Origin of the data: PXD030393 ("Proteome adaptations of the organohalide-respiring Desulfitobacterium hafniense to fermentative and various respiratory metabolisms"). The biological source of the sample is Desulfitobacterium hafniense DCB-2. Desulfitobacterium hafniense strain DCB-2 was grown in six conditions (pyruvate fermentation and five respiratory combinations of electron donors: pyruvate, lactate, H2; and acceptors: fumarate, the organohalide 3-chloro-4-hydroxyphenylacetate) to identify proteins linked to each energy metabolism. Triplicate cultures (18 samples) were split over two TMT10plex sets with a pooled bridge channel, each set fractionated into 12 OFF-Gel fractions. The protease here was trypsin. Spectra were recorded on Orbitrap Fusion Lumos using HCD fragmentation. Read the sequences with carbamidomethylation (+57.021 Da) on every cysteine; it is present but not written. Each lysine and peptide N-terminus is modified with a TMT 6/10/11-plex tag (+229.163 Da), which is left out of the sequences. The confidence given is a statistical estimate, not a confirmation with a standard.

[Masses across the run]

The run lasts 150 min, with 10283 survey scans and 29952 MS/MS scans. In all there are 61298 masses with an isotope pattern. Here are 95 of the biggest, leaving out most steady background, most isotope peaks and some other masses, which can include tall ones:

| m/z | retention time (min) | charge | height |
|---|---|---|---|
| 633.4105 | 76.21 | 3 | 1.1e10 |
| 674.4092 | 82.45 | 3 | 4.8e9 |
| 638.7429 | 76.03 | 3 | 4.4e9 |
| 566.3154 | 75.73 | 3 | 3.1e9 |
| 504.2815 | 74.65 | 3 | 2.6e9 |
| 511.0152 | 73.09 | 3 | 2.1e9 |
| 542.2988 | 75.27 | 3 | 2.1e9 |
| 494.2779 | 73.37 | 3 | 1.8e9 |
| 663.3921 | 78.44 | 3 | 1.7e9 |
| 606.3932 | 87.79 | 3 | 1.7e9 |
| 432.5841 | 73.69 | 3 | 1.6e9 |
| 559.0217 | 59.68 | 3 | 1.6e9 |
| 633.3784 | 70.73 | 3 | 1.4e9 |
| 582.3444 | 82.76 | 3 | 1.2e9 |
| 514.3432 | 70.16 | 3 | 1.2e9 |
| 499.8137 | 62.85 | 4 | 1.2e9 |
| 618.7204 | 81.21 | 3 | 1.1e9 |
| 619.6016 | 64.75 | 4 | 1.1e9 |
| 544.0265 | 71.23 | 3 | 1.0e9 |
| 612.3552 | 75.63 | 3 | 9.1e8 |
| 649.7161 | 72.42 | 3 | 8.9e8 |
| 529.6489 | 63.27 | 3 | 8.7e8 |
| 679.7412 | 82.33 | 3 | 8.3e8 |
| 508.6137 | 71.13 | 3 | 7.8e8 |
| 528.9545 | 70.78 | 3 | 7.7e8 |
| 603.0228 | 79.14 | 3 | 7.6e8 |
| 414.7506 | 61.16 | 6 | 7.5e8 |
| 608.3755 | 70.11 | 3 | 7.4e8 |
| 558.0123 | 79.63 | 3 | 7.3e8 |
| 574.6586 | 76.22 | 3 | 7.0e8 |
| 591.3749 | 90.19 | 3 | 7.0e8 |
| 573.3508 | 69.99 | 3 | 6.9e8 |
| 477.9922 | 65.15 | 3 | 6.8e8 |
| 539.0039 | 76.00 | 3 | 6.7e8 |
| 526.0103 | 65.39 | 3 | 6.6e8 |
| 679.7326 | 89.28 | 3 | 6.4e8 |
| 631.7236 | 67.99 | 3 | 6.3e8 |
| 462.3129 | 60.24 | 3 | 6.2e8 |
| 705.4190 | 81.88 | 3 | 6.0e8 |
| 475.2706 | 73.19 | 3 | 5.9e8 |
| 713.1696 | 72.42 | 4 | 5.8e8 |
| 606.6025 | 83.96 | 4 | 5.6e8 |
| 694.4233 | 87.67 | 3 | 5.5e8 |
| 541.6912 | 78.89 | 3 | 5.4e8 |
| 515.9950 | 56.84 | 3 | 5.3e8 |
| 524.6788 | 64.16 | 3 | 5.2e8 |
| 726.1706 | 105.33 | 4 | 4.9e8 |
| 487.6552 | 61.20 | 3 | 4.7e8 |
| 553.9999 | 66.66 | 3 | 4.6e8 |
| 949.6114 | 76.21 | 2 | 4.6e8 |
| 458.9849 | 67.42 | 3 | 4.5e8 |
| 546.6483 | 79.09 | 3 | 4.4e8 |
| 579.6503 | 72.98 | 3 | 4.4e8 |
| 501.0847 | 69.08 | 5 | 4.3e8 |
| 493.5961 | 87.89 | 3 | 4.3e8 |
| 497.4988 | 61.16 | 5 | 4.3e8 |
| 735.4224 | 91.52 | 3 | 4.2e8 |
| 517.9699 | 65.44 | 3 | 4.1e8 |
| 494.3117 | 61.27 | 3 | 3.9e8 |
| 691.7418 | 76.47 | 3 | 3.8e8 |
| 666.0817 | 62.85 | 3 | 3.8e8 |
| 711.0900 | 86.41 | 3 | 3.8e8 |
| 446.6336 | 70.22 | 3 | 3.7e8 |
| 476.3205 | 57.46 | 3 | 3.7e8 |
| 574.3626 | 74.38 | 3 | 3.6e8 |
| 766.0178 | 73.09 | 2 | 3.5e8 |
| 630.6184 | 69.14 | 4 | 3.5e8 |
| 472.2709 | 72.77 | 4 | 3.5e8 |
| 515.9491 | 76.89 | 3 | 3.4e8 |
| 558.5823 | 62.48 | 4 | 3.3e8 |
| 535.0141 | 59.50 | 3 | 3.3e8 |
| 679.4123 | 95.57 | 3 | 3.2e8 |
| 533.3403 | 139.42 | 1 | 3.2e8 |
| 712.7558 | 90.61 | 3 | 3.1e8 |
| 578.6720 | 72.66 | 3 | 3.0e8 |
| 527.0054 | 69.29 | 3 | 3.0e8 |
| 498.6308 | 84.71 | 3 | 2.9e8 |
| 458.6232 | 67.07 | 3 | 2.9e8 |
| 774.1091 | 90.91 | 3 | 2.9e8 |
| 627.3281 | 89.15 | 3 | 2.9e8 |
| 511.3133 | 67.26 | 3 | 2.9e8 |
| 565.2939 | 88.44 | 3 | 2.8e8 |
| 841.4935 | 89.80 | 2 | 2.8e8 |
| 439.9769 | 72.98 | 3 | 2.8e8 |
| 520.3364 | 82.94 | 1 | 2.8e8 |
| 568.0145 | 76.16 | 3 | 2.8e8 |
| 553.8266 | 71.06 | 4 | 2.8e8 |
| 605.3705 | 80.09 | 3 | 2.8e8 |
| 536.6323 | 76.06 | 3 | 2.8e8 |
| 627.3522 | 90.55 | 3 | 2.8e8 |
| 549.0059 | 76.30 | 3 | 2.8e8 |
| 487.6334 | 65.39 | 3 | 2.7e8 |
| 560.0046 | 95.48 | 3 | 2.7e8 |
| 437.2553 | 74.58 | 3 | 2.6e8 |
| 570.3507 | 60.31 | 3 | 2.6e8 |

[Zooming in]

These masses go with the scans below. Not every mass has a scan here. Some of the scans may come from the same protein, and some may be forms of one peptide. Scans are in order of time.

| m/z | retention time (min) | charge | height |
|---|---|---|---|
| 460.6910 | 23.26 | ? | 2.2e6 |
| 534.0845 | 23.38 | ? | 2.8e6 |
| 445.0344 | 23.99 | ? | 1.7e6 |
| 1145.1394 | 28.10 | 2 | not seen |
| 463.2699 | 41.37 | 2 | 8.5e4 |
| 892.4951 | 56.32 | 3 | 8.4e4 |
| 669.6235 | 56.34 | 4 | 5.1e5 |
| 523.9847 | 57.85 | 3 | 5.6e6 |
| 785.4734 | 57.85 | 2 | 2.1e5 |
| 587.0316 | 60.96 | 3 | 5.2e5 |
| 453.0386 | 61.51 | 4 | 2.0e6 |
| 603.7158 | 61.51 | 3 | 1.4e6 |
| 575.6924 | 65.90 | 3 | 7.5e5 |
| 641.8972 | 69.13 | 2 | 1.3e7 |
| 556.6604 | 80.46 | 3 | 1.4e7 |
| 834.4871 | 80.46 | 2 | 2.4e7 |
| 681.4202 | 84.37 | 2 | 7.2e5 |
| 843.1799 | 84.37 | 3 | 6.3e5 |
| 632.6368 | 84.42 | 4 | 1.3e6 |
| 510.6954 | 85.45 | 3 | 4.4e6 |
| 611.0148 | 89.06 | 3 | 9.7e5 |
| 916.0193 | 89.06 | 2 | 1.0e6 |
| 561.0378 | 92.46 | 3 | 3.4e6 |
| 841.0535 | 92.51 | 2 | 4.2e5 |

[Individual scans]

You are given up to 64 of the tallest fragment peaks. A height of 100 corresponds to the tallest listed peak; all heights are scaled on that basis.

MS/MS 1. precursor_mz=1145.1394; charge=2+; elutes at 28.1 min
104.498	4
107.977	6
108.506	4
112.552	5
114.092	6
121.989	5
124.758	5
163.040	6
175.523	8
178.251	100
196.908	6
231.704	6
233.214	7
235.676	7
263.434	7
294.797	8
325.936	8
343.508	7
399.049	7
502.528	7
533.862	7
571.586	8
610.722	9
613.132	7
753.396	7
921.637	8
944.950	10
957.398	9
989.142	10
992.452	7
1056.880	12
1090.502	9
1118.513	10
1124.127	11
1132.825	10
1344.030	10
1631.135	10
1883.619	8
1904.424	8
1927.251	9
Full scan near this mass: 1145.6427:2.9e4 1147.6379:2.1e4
Assignment: unassigned

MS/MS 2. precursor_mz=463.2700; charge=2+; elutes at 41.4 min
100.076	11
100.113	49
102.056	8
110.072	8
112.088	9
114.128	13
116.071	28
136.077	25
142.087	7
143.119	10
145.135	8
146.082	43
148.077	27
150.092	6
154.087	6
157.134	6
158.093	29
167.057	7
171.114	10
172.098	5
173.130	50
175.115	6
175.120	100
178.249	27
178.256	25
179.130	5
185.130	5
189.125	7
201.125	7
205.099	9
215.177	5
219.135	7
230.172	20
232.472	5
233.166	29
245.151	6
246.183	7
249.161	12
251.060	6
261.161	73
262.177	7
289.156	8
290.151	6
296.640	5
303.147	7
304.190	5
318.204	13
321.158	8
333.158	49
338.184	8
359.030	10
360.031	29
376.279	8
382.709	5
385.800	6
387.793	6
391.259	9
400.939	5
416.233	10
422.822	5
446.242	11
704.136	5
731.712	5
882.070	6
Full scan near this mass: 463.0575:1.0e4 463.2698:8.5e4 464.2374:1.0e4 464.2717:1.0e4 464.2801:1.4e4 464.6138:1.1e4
Assignment: no peptide assigned

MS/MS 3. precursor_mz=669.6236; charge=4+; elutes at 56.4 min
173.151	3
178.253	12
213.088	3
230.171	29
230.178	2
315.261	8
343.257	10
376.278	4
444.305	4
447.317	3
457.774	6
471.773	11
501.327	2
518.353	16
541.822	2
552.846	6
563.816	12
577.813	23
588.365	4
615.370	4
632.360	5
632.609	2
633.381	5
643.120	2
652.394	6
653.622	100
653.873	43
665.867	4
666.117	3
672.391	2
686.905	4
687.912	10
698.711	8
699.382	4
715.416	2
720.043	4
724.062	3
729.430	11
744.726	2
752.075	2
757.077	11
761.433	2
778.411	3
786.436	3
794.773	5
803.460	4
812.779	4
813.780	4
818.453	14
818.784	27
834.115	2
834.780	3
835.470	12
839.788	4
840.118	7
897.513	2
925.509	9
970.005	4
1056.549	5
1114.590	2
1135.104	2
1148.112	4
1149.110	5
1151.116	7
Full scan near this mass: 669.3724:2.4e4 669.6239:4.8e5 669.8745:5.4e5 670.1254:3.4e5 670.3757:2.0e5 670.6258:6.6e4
Assignment: ITGGGGGGRPDM[Oxidation]AQAGGKDAAK (near certain)
Protein: Alanine--tRNA ligase (alaS, Q24UT2)
Assignments: 376.28: y1 | 447.32: y2 | 518.35: y3 | 633.38: y4 | 552.85: y7++ | 588.37: y8++ | 652.39: y9++ | 687.91: y10++ | 761.43: y11++ | 744.73: y20+++ | 778.41: y21+++ | 343.26: b1 | 444.31: b2 | 501.33: b3 | 615.37: b5 | 672.39: b6 | 786.44: b8 | 471.77: b9++ | 577.81: b11++ | 720.04: b19+++ | 729.43: y11-CH4SO++ | 925.51: b9-NH3 | 315.26: a1 | 653.62: precursor-CH4SO++++ | 230.17: whole tag | 653.87: precursor-CH4SO++++ iso1

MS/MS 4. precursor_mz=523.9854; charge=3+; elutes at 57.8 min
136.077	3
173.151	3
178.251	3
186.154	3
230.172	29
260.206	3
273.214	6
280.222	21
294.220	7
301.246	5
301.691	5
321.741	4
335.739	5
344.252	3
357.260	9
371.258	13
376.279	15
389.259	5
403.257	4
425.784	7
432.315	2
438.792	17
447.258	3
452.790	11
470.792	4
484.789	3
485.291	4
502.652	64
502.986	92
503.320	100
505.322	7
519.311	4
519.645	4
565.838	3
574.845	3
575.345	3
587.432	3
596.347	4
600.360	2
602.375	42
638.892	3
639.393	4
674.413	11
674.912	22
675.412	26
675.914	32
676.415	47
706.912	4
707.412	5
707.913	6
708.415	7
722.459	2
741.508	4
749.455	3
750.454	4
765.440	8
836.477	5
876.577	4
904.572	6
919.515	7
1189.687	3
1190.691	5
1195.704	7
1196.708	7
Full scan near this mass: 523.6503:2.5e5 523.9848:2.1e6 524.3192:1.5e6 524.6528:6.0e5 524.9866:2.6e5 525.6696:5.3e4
Assignment: KM[Oxidation]AYPEK (very likely)
Protein: Peptidoglycan-binding LysM (Dhaf_2242, B8FSR2)
Assignments: 376.28: y1 | 505.32: y2 | 602.38: y3 | 301.69: y3++ | 765.44: y4 | 836.48: y5 | 587.43: b1 | 294.22: b1++ | 403.26: b3++ | 484.79: b4++ | 919.52: y6-CH4SO | 741.51: b3-CH4SO | 904.57: b4-CH4SO | 502.65: precursor-CH4SO+++ | 136.08: imm. Y | 230.17: whole tag | 502.99: precursor-CH4SO+++ iso1 | 503.32: precursor-CH4SO+++ iso2

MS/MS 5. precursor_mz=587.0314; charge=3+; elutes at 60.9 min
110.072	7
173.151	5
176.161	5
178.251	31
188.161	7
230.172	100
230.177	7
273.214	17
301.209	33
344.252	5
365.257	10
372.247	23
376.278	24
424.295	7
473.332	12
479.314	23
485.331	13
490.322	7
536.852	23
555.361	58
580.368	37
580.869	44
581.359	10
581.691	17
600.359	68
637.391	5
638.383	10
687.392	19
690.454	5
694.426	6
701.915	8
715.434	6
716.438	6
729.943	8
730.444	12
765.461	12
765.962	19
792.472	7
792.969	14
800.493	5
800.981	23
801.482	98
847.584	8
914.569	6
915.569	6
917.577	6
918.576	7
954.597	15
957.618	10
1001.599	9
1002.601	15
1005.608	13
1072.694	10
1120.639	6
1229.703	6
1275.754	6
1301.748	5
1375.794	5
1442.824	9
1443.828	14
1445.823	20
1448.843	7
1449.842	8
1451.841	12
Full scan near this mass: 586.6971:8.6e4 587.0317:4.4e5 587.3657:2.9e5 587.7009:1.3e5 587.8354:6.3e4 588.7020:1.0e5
Assignment: AALDSPQNKK (near certain)
Protein: Helix-turn-helix domain protein (Dhaf_4801, B8FZ44)
Assignments: 376.28: y1 | 847.58: y3 | 424.30: y3++ | 1072.69: y5 | 536.85: y5++ | 580.37: y6++ | 694.43: y8++ | 729.94: y9++ | 301.21: b1 | 372.25: b2 | 485.33: b3 | 600.36: b4 | 687.39: b5 | 273.21: a1 | 344.25: a2 | 581.36: precursor-NH3+++ | 230.17: whole tag | 580.87: y6++ iso1 | 581.69: precursor-NH3+++ iso1 | 730.44: y9++ iso1

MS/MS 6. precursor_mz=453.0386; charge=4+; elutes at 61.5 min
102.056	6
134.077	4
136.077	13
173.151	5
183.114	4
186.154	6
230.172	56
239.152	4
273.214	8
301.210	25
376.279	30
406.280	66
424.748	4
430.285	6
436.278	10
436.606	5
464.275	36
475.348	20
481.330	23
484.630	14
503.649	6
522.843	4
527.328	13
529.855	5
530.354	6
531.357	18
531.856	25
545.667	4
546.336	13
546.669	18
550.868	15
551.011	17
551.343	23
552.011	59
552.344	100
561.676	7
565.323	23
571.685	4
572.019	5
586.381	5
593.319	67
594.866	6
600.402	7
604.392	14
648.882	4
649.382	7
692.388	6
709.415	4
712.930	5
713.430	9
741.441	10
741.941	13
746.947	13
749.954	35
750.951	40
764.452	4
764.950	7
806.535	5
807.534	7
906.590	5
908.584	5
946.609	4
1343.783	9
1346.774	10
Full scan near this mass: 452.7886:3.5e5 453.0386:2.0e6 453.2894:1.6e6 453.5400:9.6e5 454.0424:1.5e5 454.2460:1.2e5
Assignment: AYEVRKEVK (near certain)
Protein: Peptidoglycan-binding LysM (Dhaf_2242, B8FSR2)
Assignments: 376.28: y1 | 475.35: y2 | 604.39: y3 | 481.33: y4++ | 406.28: y6+++ | 503.65: y8+++ | 301.21: b1 | 464.28: b2 | 593.32: b3 | 692.39: b4 | 424.75: b5++ | 586.38: y3-H2O | 550.87: y5-NH3++ | 600.40: y6-NH3++ | 594.87: b6-NH3++ | 273.21: a1 | 436.28: a2 | 565.32: a3 | 102.06: imm. E | 136.08: imm. Y | 230.17: whole tag

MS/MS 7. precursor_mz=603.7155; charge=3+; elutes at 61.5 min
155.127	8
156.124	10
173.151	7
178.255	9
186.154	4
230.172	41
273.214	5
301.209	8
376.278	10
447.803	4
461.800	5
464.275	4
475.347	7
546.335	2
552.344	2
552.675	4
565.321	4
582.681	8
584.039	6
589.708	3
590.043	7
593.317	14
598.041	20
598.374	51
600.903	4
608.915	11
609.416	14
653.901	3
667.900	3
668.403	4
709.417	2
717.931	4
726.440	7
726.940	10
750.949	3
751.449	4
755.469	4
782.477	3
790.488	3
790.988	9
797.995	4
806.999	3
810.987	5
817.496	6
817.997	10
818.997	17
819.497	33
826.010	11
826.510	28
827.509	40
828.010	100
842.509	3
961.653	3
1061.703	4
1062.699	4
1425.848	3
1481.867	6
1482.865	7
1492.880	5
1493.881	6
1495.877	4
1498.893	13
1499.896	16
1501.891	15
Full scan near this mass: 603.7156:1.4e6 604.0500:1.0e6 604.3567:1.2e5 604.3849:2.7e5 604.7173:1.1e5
The same neutral mass as scan 6, at another charge and at about the same time. Recurring here: that scan's b1, b2, b3, y1 and y2.
Assignment: AYEVRKEVK (very likely)
Protein: Peptidoglycan-binding LysM (Dhaf_2242, B8FSR2)
Assignments: 376.28: y1 | 475.35: y2 | 961.65: y4 | 608.92: y6++ | 301.21: b1 | 464.28: b2 | 593.32: b3 | 667.90: b7++ | 273.21: a1 | 565.32: a3 | 598.04: precursor-NH3+++ | 230.17: whole tag | 609.42: y6++ iso1 | 668.40: b7++ iso1

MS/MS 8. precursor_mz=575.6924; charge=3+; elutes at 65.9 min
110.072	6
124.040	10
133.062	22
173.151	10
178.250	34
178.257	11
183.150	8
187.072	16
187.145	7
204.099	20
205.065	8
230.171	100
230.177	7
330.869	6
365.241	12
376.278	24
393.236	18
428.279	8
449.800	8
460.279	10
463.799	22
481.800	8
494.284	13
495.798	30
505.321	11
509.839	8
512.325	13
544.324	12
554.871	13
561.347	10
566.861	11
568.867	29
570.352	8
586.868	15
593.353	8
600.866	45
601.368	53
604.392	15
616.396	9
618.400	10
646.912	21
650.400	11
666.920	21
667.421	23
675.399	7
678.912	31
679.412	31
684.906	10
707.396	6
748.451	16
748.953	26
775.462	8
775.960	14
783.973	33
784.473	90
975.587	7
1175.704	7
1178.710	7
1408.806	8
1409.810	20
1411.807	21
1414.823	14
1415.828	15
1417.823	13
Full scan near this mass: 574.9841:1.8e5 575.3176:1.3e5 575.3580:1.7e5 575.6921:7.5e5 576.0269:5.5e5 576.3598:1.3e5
Assignment: YTVNGKVEK (near certain)
Protein: ATP synthase epsilon chain (atpC, B8FZ33)
Assignments: 376.28: y1 | 505.32: y2 | 604.39: y3 | 509.84: y5++ | 566.86: y6++ | 616.40: y7++ | 666.92: y8++ | 393.24: b1 | 494.28: b2 | 593.35: b3 | 707.40: b4 | 561.35: b6++ | 675.40: b8++ | 365.24: a1 | 230.17: whole tag | 667.42: y8++ iso1

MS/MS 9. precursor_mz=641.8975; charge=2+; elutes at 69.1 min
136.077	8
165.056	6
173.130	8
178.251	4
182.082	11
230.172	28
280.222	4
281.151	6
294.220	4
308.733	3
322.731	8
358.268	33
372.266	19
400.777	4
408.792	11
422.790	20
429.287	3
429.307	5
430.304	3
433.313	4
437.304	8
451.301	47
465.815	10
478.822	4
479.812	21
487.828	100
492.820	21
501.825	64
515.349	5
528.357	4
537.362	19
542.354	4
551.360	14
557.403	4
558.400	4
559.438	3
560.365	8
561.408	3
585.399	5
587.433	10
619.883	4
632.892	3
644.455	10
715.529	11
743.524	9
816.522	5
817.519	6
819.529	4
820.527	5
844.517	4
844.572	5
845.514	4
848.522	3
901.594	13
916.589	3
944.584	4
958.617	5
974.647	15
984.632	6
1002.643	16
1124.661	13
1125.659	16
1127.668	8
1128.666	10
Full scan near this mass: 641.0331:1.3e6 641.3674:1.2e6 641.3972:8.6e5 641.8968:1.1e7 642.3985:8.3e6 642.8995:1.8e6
Assignment: KGVTGTVY (near certain)
Protein: Alanine--tRNA ligase (alaS, Q24UT2)
Assignments: 182.08: y1 | 281.15: y2 | 587.43: b1 | 644.46: b2 | 743.52: b3 | 844.57: b4 | 422.79: b4++ | 901.59: b5 | 451.30: b5++ | 1002.64: b6 | 501.83: b6++ | 551.36: b7++ | 984.63: b6-H2O | 492.82: b6-H2O++ | 542.35: b7-H2O++ | 559.44: a1 | 715.53: a3 | 974.65: a6 | 632.89: precursor-H2O++ | 136.08: imm. Y | 230.17: whole tag

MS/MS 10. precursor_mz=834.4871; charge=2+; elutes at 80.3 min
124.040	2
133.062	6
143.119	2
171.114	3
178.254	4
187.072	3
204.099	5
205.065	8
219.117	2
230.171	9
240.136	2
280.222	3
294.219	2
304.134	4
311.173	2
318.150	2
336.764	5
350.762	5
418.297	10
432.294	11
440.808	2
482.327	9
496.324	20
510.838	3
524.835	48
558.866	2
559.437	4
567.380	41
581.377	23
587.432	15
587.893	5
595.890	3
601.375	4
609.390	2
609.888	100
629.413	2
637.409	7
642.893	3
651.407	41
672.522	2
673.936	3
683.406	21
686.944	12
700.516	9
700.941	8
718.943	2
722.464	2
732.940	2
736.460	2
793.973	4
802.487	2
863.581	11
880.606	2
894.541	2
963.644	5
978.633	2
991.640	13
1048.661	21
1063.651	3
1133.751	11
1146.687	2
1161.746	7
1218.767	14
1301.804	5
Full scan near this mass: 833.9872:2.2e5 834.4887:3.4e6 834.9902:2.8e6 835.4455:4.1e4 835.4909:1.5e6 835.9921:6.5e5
Assignment: KLYQGIGM[Oxidation]VAN (near certain)
Protein: Peptidoglycan-binding LysM (Dhaf_2242, B8FSR2)
Assignments: 133.06: y1 | 204.10: y2 | 587.43: b1 | 700.52: b2 | 863.58: b3 | 991.64: b4 | 1048.66: b5 | 524.84: b5++ | 1161.75: b6 | 581.38: b6++ | 1218.77: b7 | 609.89: b7++ | 683.41: b8++ | 732.94: b9++ | 187.07: y2-NH3 | 601.38: b7-NH3++ | 1301.80: b8-CH4SO | 559.44: a1 | 672.52: a2 | 963.64: a4 | 1133.75: a6 | 802.49: precursor-CH4SO++ | 143.12: int(GI-CO) | 171.11: int(GI) | 205.07: int(GM[Oxidation]) | 304.13: int(GM[Oxidation]V) | 318.15: int(IGM[Oxidation]) | 230.17: whole tag

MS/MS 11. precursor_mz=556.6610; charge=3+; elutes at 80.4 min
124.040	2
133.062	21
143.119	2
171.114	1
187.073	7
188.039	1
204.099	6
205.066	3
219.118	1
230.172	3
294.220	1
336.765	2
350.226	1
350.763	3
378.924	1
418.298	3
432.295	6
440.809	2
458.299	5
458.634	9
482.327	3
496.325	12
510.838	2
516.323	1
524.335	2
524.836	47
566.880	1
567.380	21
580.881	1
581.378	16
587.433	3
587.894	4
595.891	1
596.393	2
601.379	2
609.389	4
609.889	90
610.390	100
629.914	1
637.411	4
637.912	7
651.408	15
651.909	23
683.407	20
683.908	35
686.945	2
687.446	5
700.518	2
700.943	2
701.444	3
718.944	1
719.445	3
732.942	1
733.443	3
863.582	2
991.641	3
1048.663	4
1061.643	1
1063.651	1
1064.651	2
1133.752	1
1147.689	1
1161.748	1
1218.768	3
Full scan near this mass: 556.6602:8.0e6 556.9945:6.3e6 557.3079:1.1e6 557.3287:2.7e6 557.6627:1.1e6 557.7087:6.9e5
Same neutral mass as scan 10, in a different charge state and at about the same time. Recurring here: scan 10's b6, b6++, b7, b7++, b8++, b9++, y1 and y2.
Assignment: KLYQGIGM[Oxidation]VAN (near certain)
Protein: Peptidoglycan-binding LysM (Dhaf_2242, B8FSR2)
Assignments: 133.06: y1 | 204.10: y2 | 587.43: b1 | 294.22: b1++ | 700.52: b2 | 350.76: b2++ | 863.58: b3 | 432.30: b3++ | 991.64: b4 | 496.33: b4++ | 1048.66: b5 | 524.84: b5++ | 1161.75: b6 | 581.38: b6++ | 1218.77: b7 | 609.89: b7++ | 683.41: b8++ | 732.94: b9++ | 187.07: y2-NH3 | 516.32: b5-NH3++ | 601.38: b7-NH3++ | 1133.75: a6 | 143.12: int(GI-CO) | 171.11: int(GI) | 205.07: int(GM[Oxidation]) | 230.17: whole tag | 610.39: b7++ iso1

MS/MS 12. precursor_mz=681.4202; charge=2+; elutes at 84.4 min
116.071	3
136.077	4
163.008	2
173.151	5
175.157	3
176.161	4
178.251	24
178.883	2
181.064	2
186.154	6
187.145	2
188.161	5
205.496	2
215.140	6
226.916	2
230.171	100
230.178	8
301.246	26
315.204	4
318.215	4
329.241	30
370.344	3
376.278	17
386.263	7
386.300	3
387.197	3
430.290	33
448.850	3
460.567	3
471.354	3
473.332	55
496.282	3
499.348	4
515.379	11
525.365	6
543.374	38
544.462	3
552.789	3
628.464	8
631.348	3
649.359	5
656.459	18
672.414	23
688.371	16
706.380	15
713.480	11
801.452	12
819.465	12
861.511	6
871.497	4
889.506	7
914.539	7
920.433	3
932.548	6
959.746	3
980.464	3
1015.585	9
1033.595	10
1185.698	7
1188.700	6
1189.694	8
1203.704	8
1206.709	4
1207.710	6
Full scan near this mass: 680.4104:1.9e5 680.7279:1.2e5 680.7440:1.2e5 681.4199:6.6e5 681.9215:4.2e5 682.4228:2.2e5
Assignment: VTLIGCP[Oxidation]K (likely)
Protein: 4Fe-4S ferredoxin iron-sulfur binding domain protein (Dhaf_0675, B8FVV4), if the peptide is right
Assignments: 376.28: y1 | 649.36: y3 | 706.38: y4 | 819.47: y5 | 932.55: y6 | 1033.60: y7 | 329.24: b1 | 430.29: b2 | 543.37: b3 | 656.46: b4 | 713.48: b5 | 631.35: y3-H2O | 688.37: y4-H2O | 1015.59: y7-H2O | 525.37: b3-H2O | 301.25: a1 | 515.38: a3 | 628.46: a4 | 672.41: precursor-H2O++ | 187.15: int(TL-CO) | 215.14: int(TL) | 230.17: whole tag

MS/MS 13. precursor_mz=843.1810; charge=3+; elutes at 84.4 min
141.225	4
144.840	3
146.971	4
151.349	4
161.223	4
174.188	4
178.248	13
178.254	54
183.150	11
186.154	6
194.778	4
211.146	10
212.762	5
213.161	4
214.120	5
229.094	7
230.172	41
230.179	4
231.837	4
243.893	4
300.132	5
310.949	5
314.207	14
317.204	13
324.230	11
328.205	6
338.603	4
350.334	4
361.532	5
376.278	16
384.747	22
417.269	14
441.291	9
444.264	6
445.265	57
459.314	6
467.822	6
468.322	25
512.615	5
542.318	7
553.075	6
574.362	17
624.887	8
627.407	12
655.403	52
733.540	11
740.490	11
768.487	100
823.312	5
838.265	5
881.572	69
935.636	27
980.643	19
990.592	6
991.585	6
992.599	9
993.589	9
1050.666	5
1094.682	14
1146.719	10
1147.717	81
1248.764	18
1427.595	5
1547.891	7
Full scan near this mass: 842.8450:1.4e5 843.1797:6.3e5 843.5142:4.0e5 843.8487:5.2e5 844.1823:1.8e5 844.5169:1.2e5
Assignment: SQPILLVNNATPDTTKK (near certain)
Protein: Ig domain protein group 2 domain protein (Dhaf_4728, B8FYX1)
Assignments: 376.28: y1 | 733.54: y2 | 935.64: y4 | 468.32: y4++ | 1050.67: y5 | 1147.72: y6 | 574.36: y6++ | 1248.76: y7 | 624.89: y7++ | 1547.89: y10 | 317.20: b1 | 445.27: b2 | 542.32: b3 | 655.40: b4 | 768.49: b5 | 881.57: b6 | 980.64: b7 | 1094.68: b8 | 459.31: y4-H2O++ | 417.27: a2 | 627.41: a4 | 740.49: a5 | 183.15: int(PI-CO) | 211.15: int(PI) | 213.16: int(LV) | 214.12: int(VN) | 229.09: int(NN) | 300.13: int(NNA) | 324.23: int(PIL) | 230.17: whole tag

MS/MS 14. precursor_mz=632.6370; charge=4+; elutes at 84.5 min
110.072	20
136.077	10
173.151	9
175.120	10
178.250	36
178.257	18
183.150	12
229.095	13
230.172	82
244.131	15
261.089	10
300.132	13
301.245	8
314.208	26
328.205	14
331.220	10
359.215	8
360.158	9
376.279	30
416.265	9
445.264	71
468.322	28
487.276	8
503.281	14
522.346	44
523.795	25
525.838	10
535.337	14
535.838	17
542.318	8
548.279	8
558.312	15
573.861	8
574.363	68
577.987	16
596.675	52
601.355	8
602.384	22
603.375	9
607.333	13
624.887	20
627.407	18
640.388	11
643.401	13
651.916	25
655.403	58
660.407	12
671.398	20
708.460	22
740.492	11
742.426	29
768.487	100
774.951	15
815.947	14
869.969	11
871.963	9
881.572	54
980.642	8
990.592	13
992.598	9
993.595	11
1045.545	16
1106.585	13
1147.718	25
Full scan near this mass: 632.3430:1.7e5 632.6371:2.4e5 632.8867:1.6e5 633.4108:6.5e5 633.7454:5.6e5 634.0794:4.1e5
The same neutral mass as scan 13, in a different charge state and at about the same time. The peaks in common include scan 13's b5, b6, b7, y1, y4++, y6, y6++ and y7++.
Assignment: SQPILLVNNATPDTTKK (near certain)
Protein: Ig domain protein group 2 domain protein (Dhaf_4728, B8FYX1)
Assignments: 376.28: y1 | 468.32: y4++ | 525.84: y5++ | 1147.72: y6 | 574.36: y6++ | 624.89: y7++ | 660.41: y8++ | 445.26: b2 | 542.32: b3 | 655.40: b4 | 768.49: b5 | 881.57: b6 | 980.64: b7 | 627.41: a4 | 740.49: a5 | 300.13: int(NNA) | 230.17: whole tag

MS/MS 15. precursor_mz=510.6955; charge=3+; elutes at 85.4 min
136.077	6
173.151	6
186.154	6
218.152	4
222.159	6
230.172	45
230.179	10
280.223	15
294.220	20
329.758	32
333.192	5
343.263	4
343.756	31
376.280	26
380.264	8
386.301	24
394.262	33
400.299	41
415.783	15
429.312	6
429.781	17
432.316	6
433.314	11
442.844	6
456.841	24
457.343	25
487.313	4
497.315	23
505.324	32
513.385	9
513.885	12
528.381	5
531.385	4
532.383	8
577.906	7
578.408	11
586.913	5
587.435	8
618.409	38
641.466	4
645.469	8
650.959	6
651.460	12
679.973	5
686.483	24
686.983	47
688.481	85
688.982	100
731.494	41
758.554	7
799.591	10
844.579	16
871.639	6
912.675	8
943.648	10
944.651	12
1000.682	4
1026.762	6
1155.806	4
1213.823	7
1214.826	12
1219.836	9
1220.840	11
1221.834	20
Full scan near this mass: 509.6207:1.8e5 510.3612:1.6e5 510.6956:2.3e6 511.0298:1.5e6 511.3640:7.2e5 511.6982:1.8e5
Assignment: KVILLEK (likely); KVLLIEK (long shot)
Leucine and isoleucine cannot be told apart here.
Protein: Urocanate reductase (Dhaf_3960, B8FSI5)
Assignments for the first candidate: 376.28: y1 | 505.32: y2 | 618.41: y3 | 731.49: y4 | 844.58: y5 | 943.65: y6 | 587.44: b1 | 294.22: b1++ | 343.76: b2++ | 799.59: b3 | 400.30: b3++ | 912.68: b4 | 456.84: b4++ | 513.39: b5++ | 577.91: b6++ | 487.31: y2-H2O | 230.17: whole tag | 457.34: b4++ iso1 | 944.65: y6 iso1

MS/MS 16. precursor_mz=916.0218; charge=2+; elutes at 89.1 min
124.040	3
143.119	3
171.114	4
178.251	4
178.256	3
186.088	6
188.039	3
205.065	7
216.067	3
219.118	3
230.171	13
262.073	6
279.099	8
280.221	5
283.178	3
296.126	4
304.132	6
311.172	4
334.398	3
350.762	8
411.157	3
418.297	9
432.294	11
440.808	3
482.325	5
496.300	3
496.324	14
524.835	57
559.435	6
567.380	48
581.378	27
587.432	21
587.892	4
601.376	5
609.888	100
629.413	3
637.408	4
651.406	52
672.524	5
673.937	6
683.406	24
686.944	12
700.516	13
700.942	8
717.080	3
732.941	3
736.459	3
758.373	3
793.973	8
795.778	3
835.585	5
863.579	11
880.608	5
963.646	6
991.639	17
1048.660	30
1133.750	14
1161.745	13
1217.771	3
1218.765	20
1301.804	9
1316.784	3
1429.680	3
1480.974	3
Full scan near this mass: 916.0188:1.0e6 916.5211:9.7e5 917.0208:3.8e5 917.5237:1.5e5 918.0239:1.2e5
Compared with scan 11, this peptide measures about 163.07 Da heavier. The peaks in common include that scan's b4, b5, b6, b6++, b7, b7++, b8++ and b9++. Moved by the same mass: scan 11's y1 to 296.13 (y2 here).
Assignment: KLYQGIGM[Oxidation]VANY (near certain)
Protein: Peptidoglycan-binding LysM (Dhaf_2242, B8FSR2)
Assignments: 296.13: y2 | 587.43: b1 | 700.52: b2 | 863.58: b3 | 991.64: b4 | 1048.66: b5 | 1161.75: b6 | 581.38: b6++ | 1218.77: b7 | 609.89: b7++ | 683.41: b8++ | 732.94: b9++ | 279.10: y2-NH3 | 601.38: b7-NH3++ | 1301.80: b8-CH4SO | 559.44: a1 | 672.52: a2 | 835.59: a3 | 963.65: a4 | 1133.75: a6 | 143.12: int(GI-CO) | 171.11: int(GI) | 186.09: int(QG) | 205.07: int(GM[Oxidation]) | 304.13: int(GM[Oxidation]V) | 230.17: whole tag

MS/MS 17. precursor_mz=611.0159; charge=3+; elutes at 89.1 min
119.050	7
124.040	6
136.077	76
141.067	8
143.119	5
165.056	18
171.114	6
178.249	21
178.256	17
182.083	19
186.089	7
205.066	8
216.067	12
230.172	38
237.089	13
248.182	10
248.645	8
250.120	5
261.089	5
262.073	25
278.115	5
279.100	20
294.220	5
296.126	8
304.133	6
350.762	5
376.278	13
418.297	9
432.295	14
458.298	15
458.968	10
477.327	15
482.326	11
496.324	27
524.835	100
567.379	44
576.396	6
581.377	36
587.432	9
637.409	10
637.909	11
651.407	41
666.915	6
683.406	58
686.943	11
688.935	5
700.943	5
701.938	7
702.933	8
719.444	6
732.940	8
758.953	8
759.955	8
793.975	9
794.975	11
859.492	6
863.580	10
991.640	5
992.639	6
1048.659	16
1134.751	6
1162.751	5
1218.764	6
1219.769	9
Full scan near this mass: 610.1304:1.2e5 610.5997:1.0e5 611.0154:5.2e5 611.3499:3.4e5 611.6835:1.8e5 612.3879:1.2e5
The same neutral mass as scan 16, in a different charge state and at about the same time. Recurring here: scan 16's b3, b4, b5, b6++, b7, b8++, b9++ and y2.
Assignment: KLYQGIGM[Oxidation]VANY (near certain)
Protein: Peptidoglycan-binding LysM (Dhaf_2242, B8FSR2)
Assignments: 182.08: y1 | 296.13: y2 | 587.43: b1 | 294.22: b1++ | 350.76: b2++ | 863.58: b3 | 432.30: b3++ | 991.64: b4 | 496.32: b4++ | 1048.66: b5 | 524.84: b5++ | 581.38: b6++ | 1218.76: b7 | 683.41: b8++ | 732.94: b9++ | 278.12: y2-H2O | 279.10: y2-NH3 | 143.12: int(GI-CO) | 171.11: int(GI) | 186.09: int(QG) | 205.07: int(GM[Oxidation]) | 304.13: int(GM[Oxidation]V) | 136.08: imm. Y | 230.17: whole tag | 992.64: b4 iso1 | 1219.77: b7 iso1

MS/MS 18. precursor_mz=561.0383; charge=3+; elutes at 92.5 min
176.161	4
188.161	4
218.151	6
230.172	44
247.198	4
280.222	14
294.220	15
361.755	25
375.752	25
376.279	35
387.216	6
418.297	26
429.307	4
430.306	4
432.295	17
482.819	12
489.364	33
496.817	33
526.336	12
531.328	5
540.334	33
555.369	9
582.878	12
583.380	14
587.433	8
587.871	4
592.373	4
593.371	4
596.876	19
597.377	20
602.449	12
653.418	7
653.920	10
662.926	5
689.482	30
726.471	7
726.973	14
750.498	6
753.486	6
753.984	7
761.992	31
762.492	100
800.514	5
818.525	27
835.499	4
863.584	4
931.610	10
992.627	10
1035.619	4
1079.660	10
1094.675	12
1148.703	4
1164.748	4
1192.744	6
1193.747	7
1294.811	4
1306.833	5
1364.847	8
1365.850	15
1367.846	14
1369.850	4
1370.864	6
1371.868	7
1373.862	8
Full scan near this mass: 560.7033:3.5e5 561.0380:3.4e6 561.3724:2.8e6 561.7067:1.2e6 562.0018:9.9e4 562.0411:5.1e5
Assignment: KYIESLLK (near certain)
Protein: Helix-turn-helix domain protein (Dhaf_4801, B8FZ44)
Assignments: 376.28: y1 | 489.36: y2 | 602.45: y3 | 689.48: y4 | 818.53: y5 | 931.61: y6 | 1094.68: y7 | 587.43: b1 | 294.22: b1++ | 750.50: b2 | 375.75: b2++ | 863.58: b3 | 432.30: b3++ | 992.63: b4 | 496.82: b4++ | 1079.66: b5 | 540.33: b5++ | 1192.74: b6 | 596.88: b6++ | 653.42: b7++ | 800.51: y5-H2O | 531.33: b5-H2O++ | 587.87: b6-H2O++ | 1164.75: a6 | 230.17: whole tag | 597.38: b6++ iso1 | 653.92: b7++ iso1 | 1193.75: b6 iso1

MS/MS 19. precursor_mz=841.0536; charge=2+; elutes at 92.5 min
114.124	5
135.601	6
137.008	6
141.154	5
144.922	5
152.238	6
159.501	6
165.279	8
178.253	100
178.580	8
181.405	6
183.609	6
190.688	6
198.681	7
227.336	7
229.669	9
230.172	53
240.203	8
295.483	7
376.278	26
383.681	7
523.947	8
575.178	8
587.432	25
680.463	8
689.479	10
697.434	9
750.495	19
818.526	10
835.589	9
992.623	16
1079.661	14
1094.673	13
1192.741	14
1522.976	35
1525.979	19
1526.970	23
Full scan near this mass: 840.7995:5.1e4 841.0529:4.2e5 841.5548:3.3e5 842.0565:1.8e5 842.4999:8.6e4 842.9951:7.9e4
The same neutral mass as scan 18, in a different charge state and at about the same time. The peaks in common include scan 18's b2, b4, b5, b6, y1, y4, y5 and y7.
Assignment: KYIESLLK (near certain)
Protein: Helix-turn-helix domain protein (Dhaf_4801, B8FZ44)
Assignments: 376.28: y1 | 689.48: y4 | 818.53: y5 | 1094.67: y7 | 587.43: b1 | 750.50: b2 | 992.62: b4 | 1079.66: b5 | 1192.74: b6 | 835.59: a3 | 230.17: whole tag

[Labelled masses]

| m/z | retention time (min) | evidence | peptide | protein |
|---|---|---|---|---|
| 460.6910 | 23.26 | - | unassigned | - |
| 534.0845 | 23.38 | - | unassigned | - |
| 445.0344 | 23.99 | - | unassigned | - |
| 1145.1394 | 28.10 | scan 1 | unassigned | - |
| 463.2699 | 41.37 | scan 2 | unassigned | - |
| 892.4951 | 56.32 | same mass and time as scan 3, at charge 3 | ITGGGGGGRPDM[Oxidation]AQAGGKDAAK | alaS |
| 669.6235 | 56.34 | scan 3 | ITGGGGGGRPDM[Oxidation]AQAGGKDAAK | alaS |
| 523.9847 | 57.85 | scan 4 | KM[Oxidation]AYPEK | Peptidoglycan-binding LysM (B8FSR2) |
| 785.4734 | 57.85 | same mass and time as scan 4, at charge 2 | KM[Oxidation]AYPEK | Peptidoglycan-binding LysM (B8FSR2) |
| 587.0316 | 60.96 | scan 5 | AALDSPQNKK | Helix-turn-helix domain protein (B8FZ44) |
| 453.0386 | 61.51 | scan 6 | AYEVRKEVK | Peptidoglycan-binding LysM (B8FSR2) |
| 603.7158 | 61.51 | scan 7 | AYEVRKEVK | Peptidoglycan-binding LysM (B8FSR2) |
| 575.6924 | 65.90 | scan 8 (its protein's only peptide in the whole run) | YTVNGKVEK | atpC (rests on one peptide) |
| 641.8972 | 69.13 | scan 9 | KGVTGTVY | alaS |
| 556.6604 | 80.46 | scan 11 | KLYQGIGM[Oxidation]VAN | Peptidoglycan-binding LysM (B8FSR2) |
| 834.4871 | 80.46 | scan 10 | KLYQGIGM[Oxidation]VAN | Peptidoglycan-binding LysM (B8FSR2) |
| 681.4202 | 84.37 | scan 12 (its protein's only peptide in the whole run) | VTLIGCP[Oxidation]K (uncertain) | 4Fe-4S ferredoxin iron-sulfur binding domain protein (B8FVV4), if the peptide is right (rests on one peptide) |
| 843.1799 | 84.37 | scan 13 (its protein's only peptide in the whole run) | SQPILLVNNATPDTTKK | Ig domain protein group 2 domain protein (B8FYX1) (rests on one peptide) |
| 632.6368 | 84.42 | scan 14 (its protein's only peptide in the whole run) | SQPILLVNNATPDTTKK | Ig domain protein group 2 domain protein (B8FYX1) (rests on one peptide) |
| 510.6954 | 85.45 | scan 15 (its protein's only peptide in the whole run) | KVILLEK (I or L uncertain) | Urocanate reductase (B8FSI5) (rests on one peptide) |
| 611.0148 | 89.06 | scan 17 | KLYQGIGM[Oxidation]VANY | Peptidoglycan-binding LysM (B8FSR2) |
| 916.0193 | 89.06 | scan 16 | KLYQGIGM[Oxidation]VANY | Peptidoglycan-binding LysM (B8FSR2) |
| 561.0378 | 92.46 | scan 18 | KYIESLLK | Helix-turn-helix domain protein (B8FZ44) |
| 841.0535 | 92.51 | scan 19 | KYIESLLK | Helix-turn-helix domain protein (B8FZ44) |

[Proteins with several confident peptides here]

- Scans 3 and 9: 2 peptides of Alanine--tRNA ligase (alaS, Q24UT2). These scans cover residues 524-531 and 837-858 of its 875 residues.
- Scans 4, 6, 7, 10, 11, 16 and 17: 4 peptides of Peptidoglycan-binding LysM (Dhaf_2242, B8FSR2). These scans cover residues 140-151, 275-281 and 326-334 of its 334 residues.
- Scans 5, 18 and 19: 2 peptides of Helix-turn-helix domain protein (Dhaf_4801, B8FZ44). These scans cover residues 80-89 and 111-118 of its 261 residues.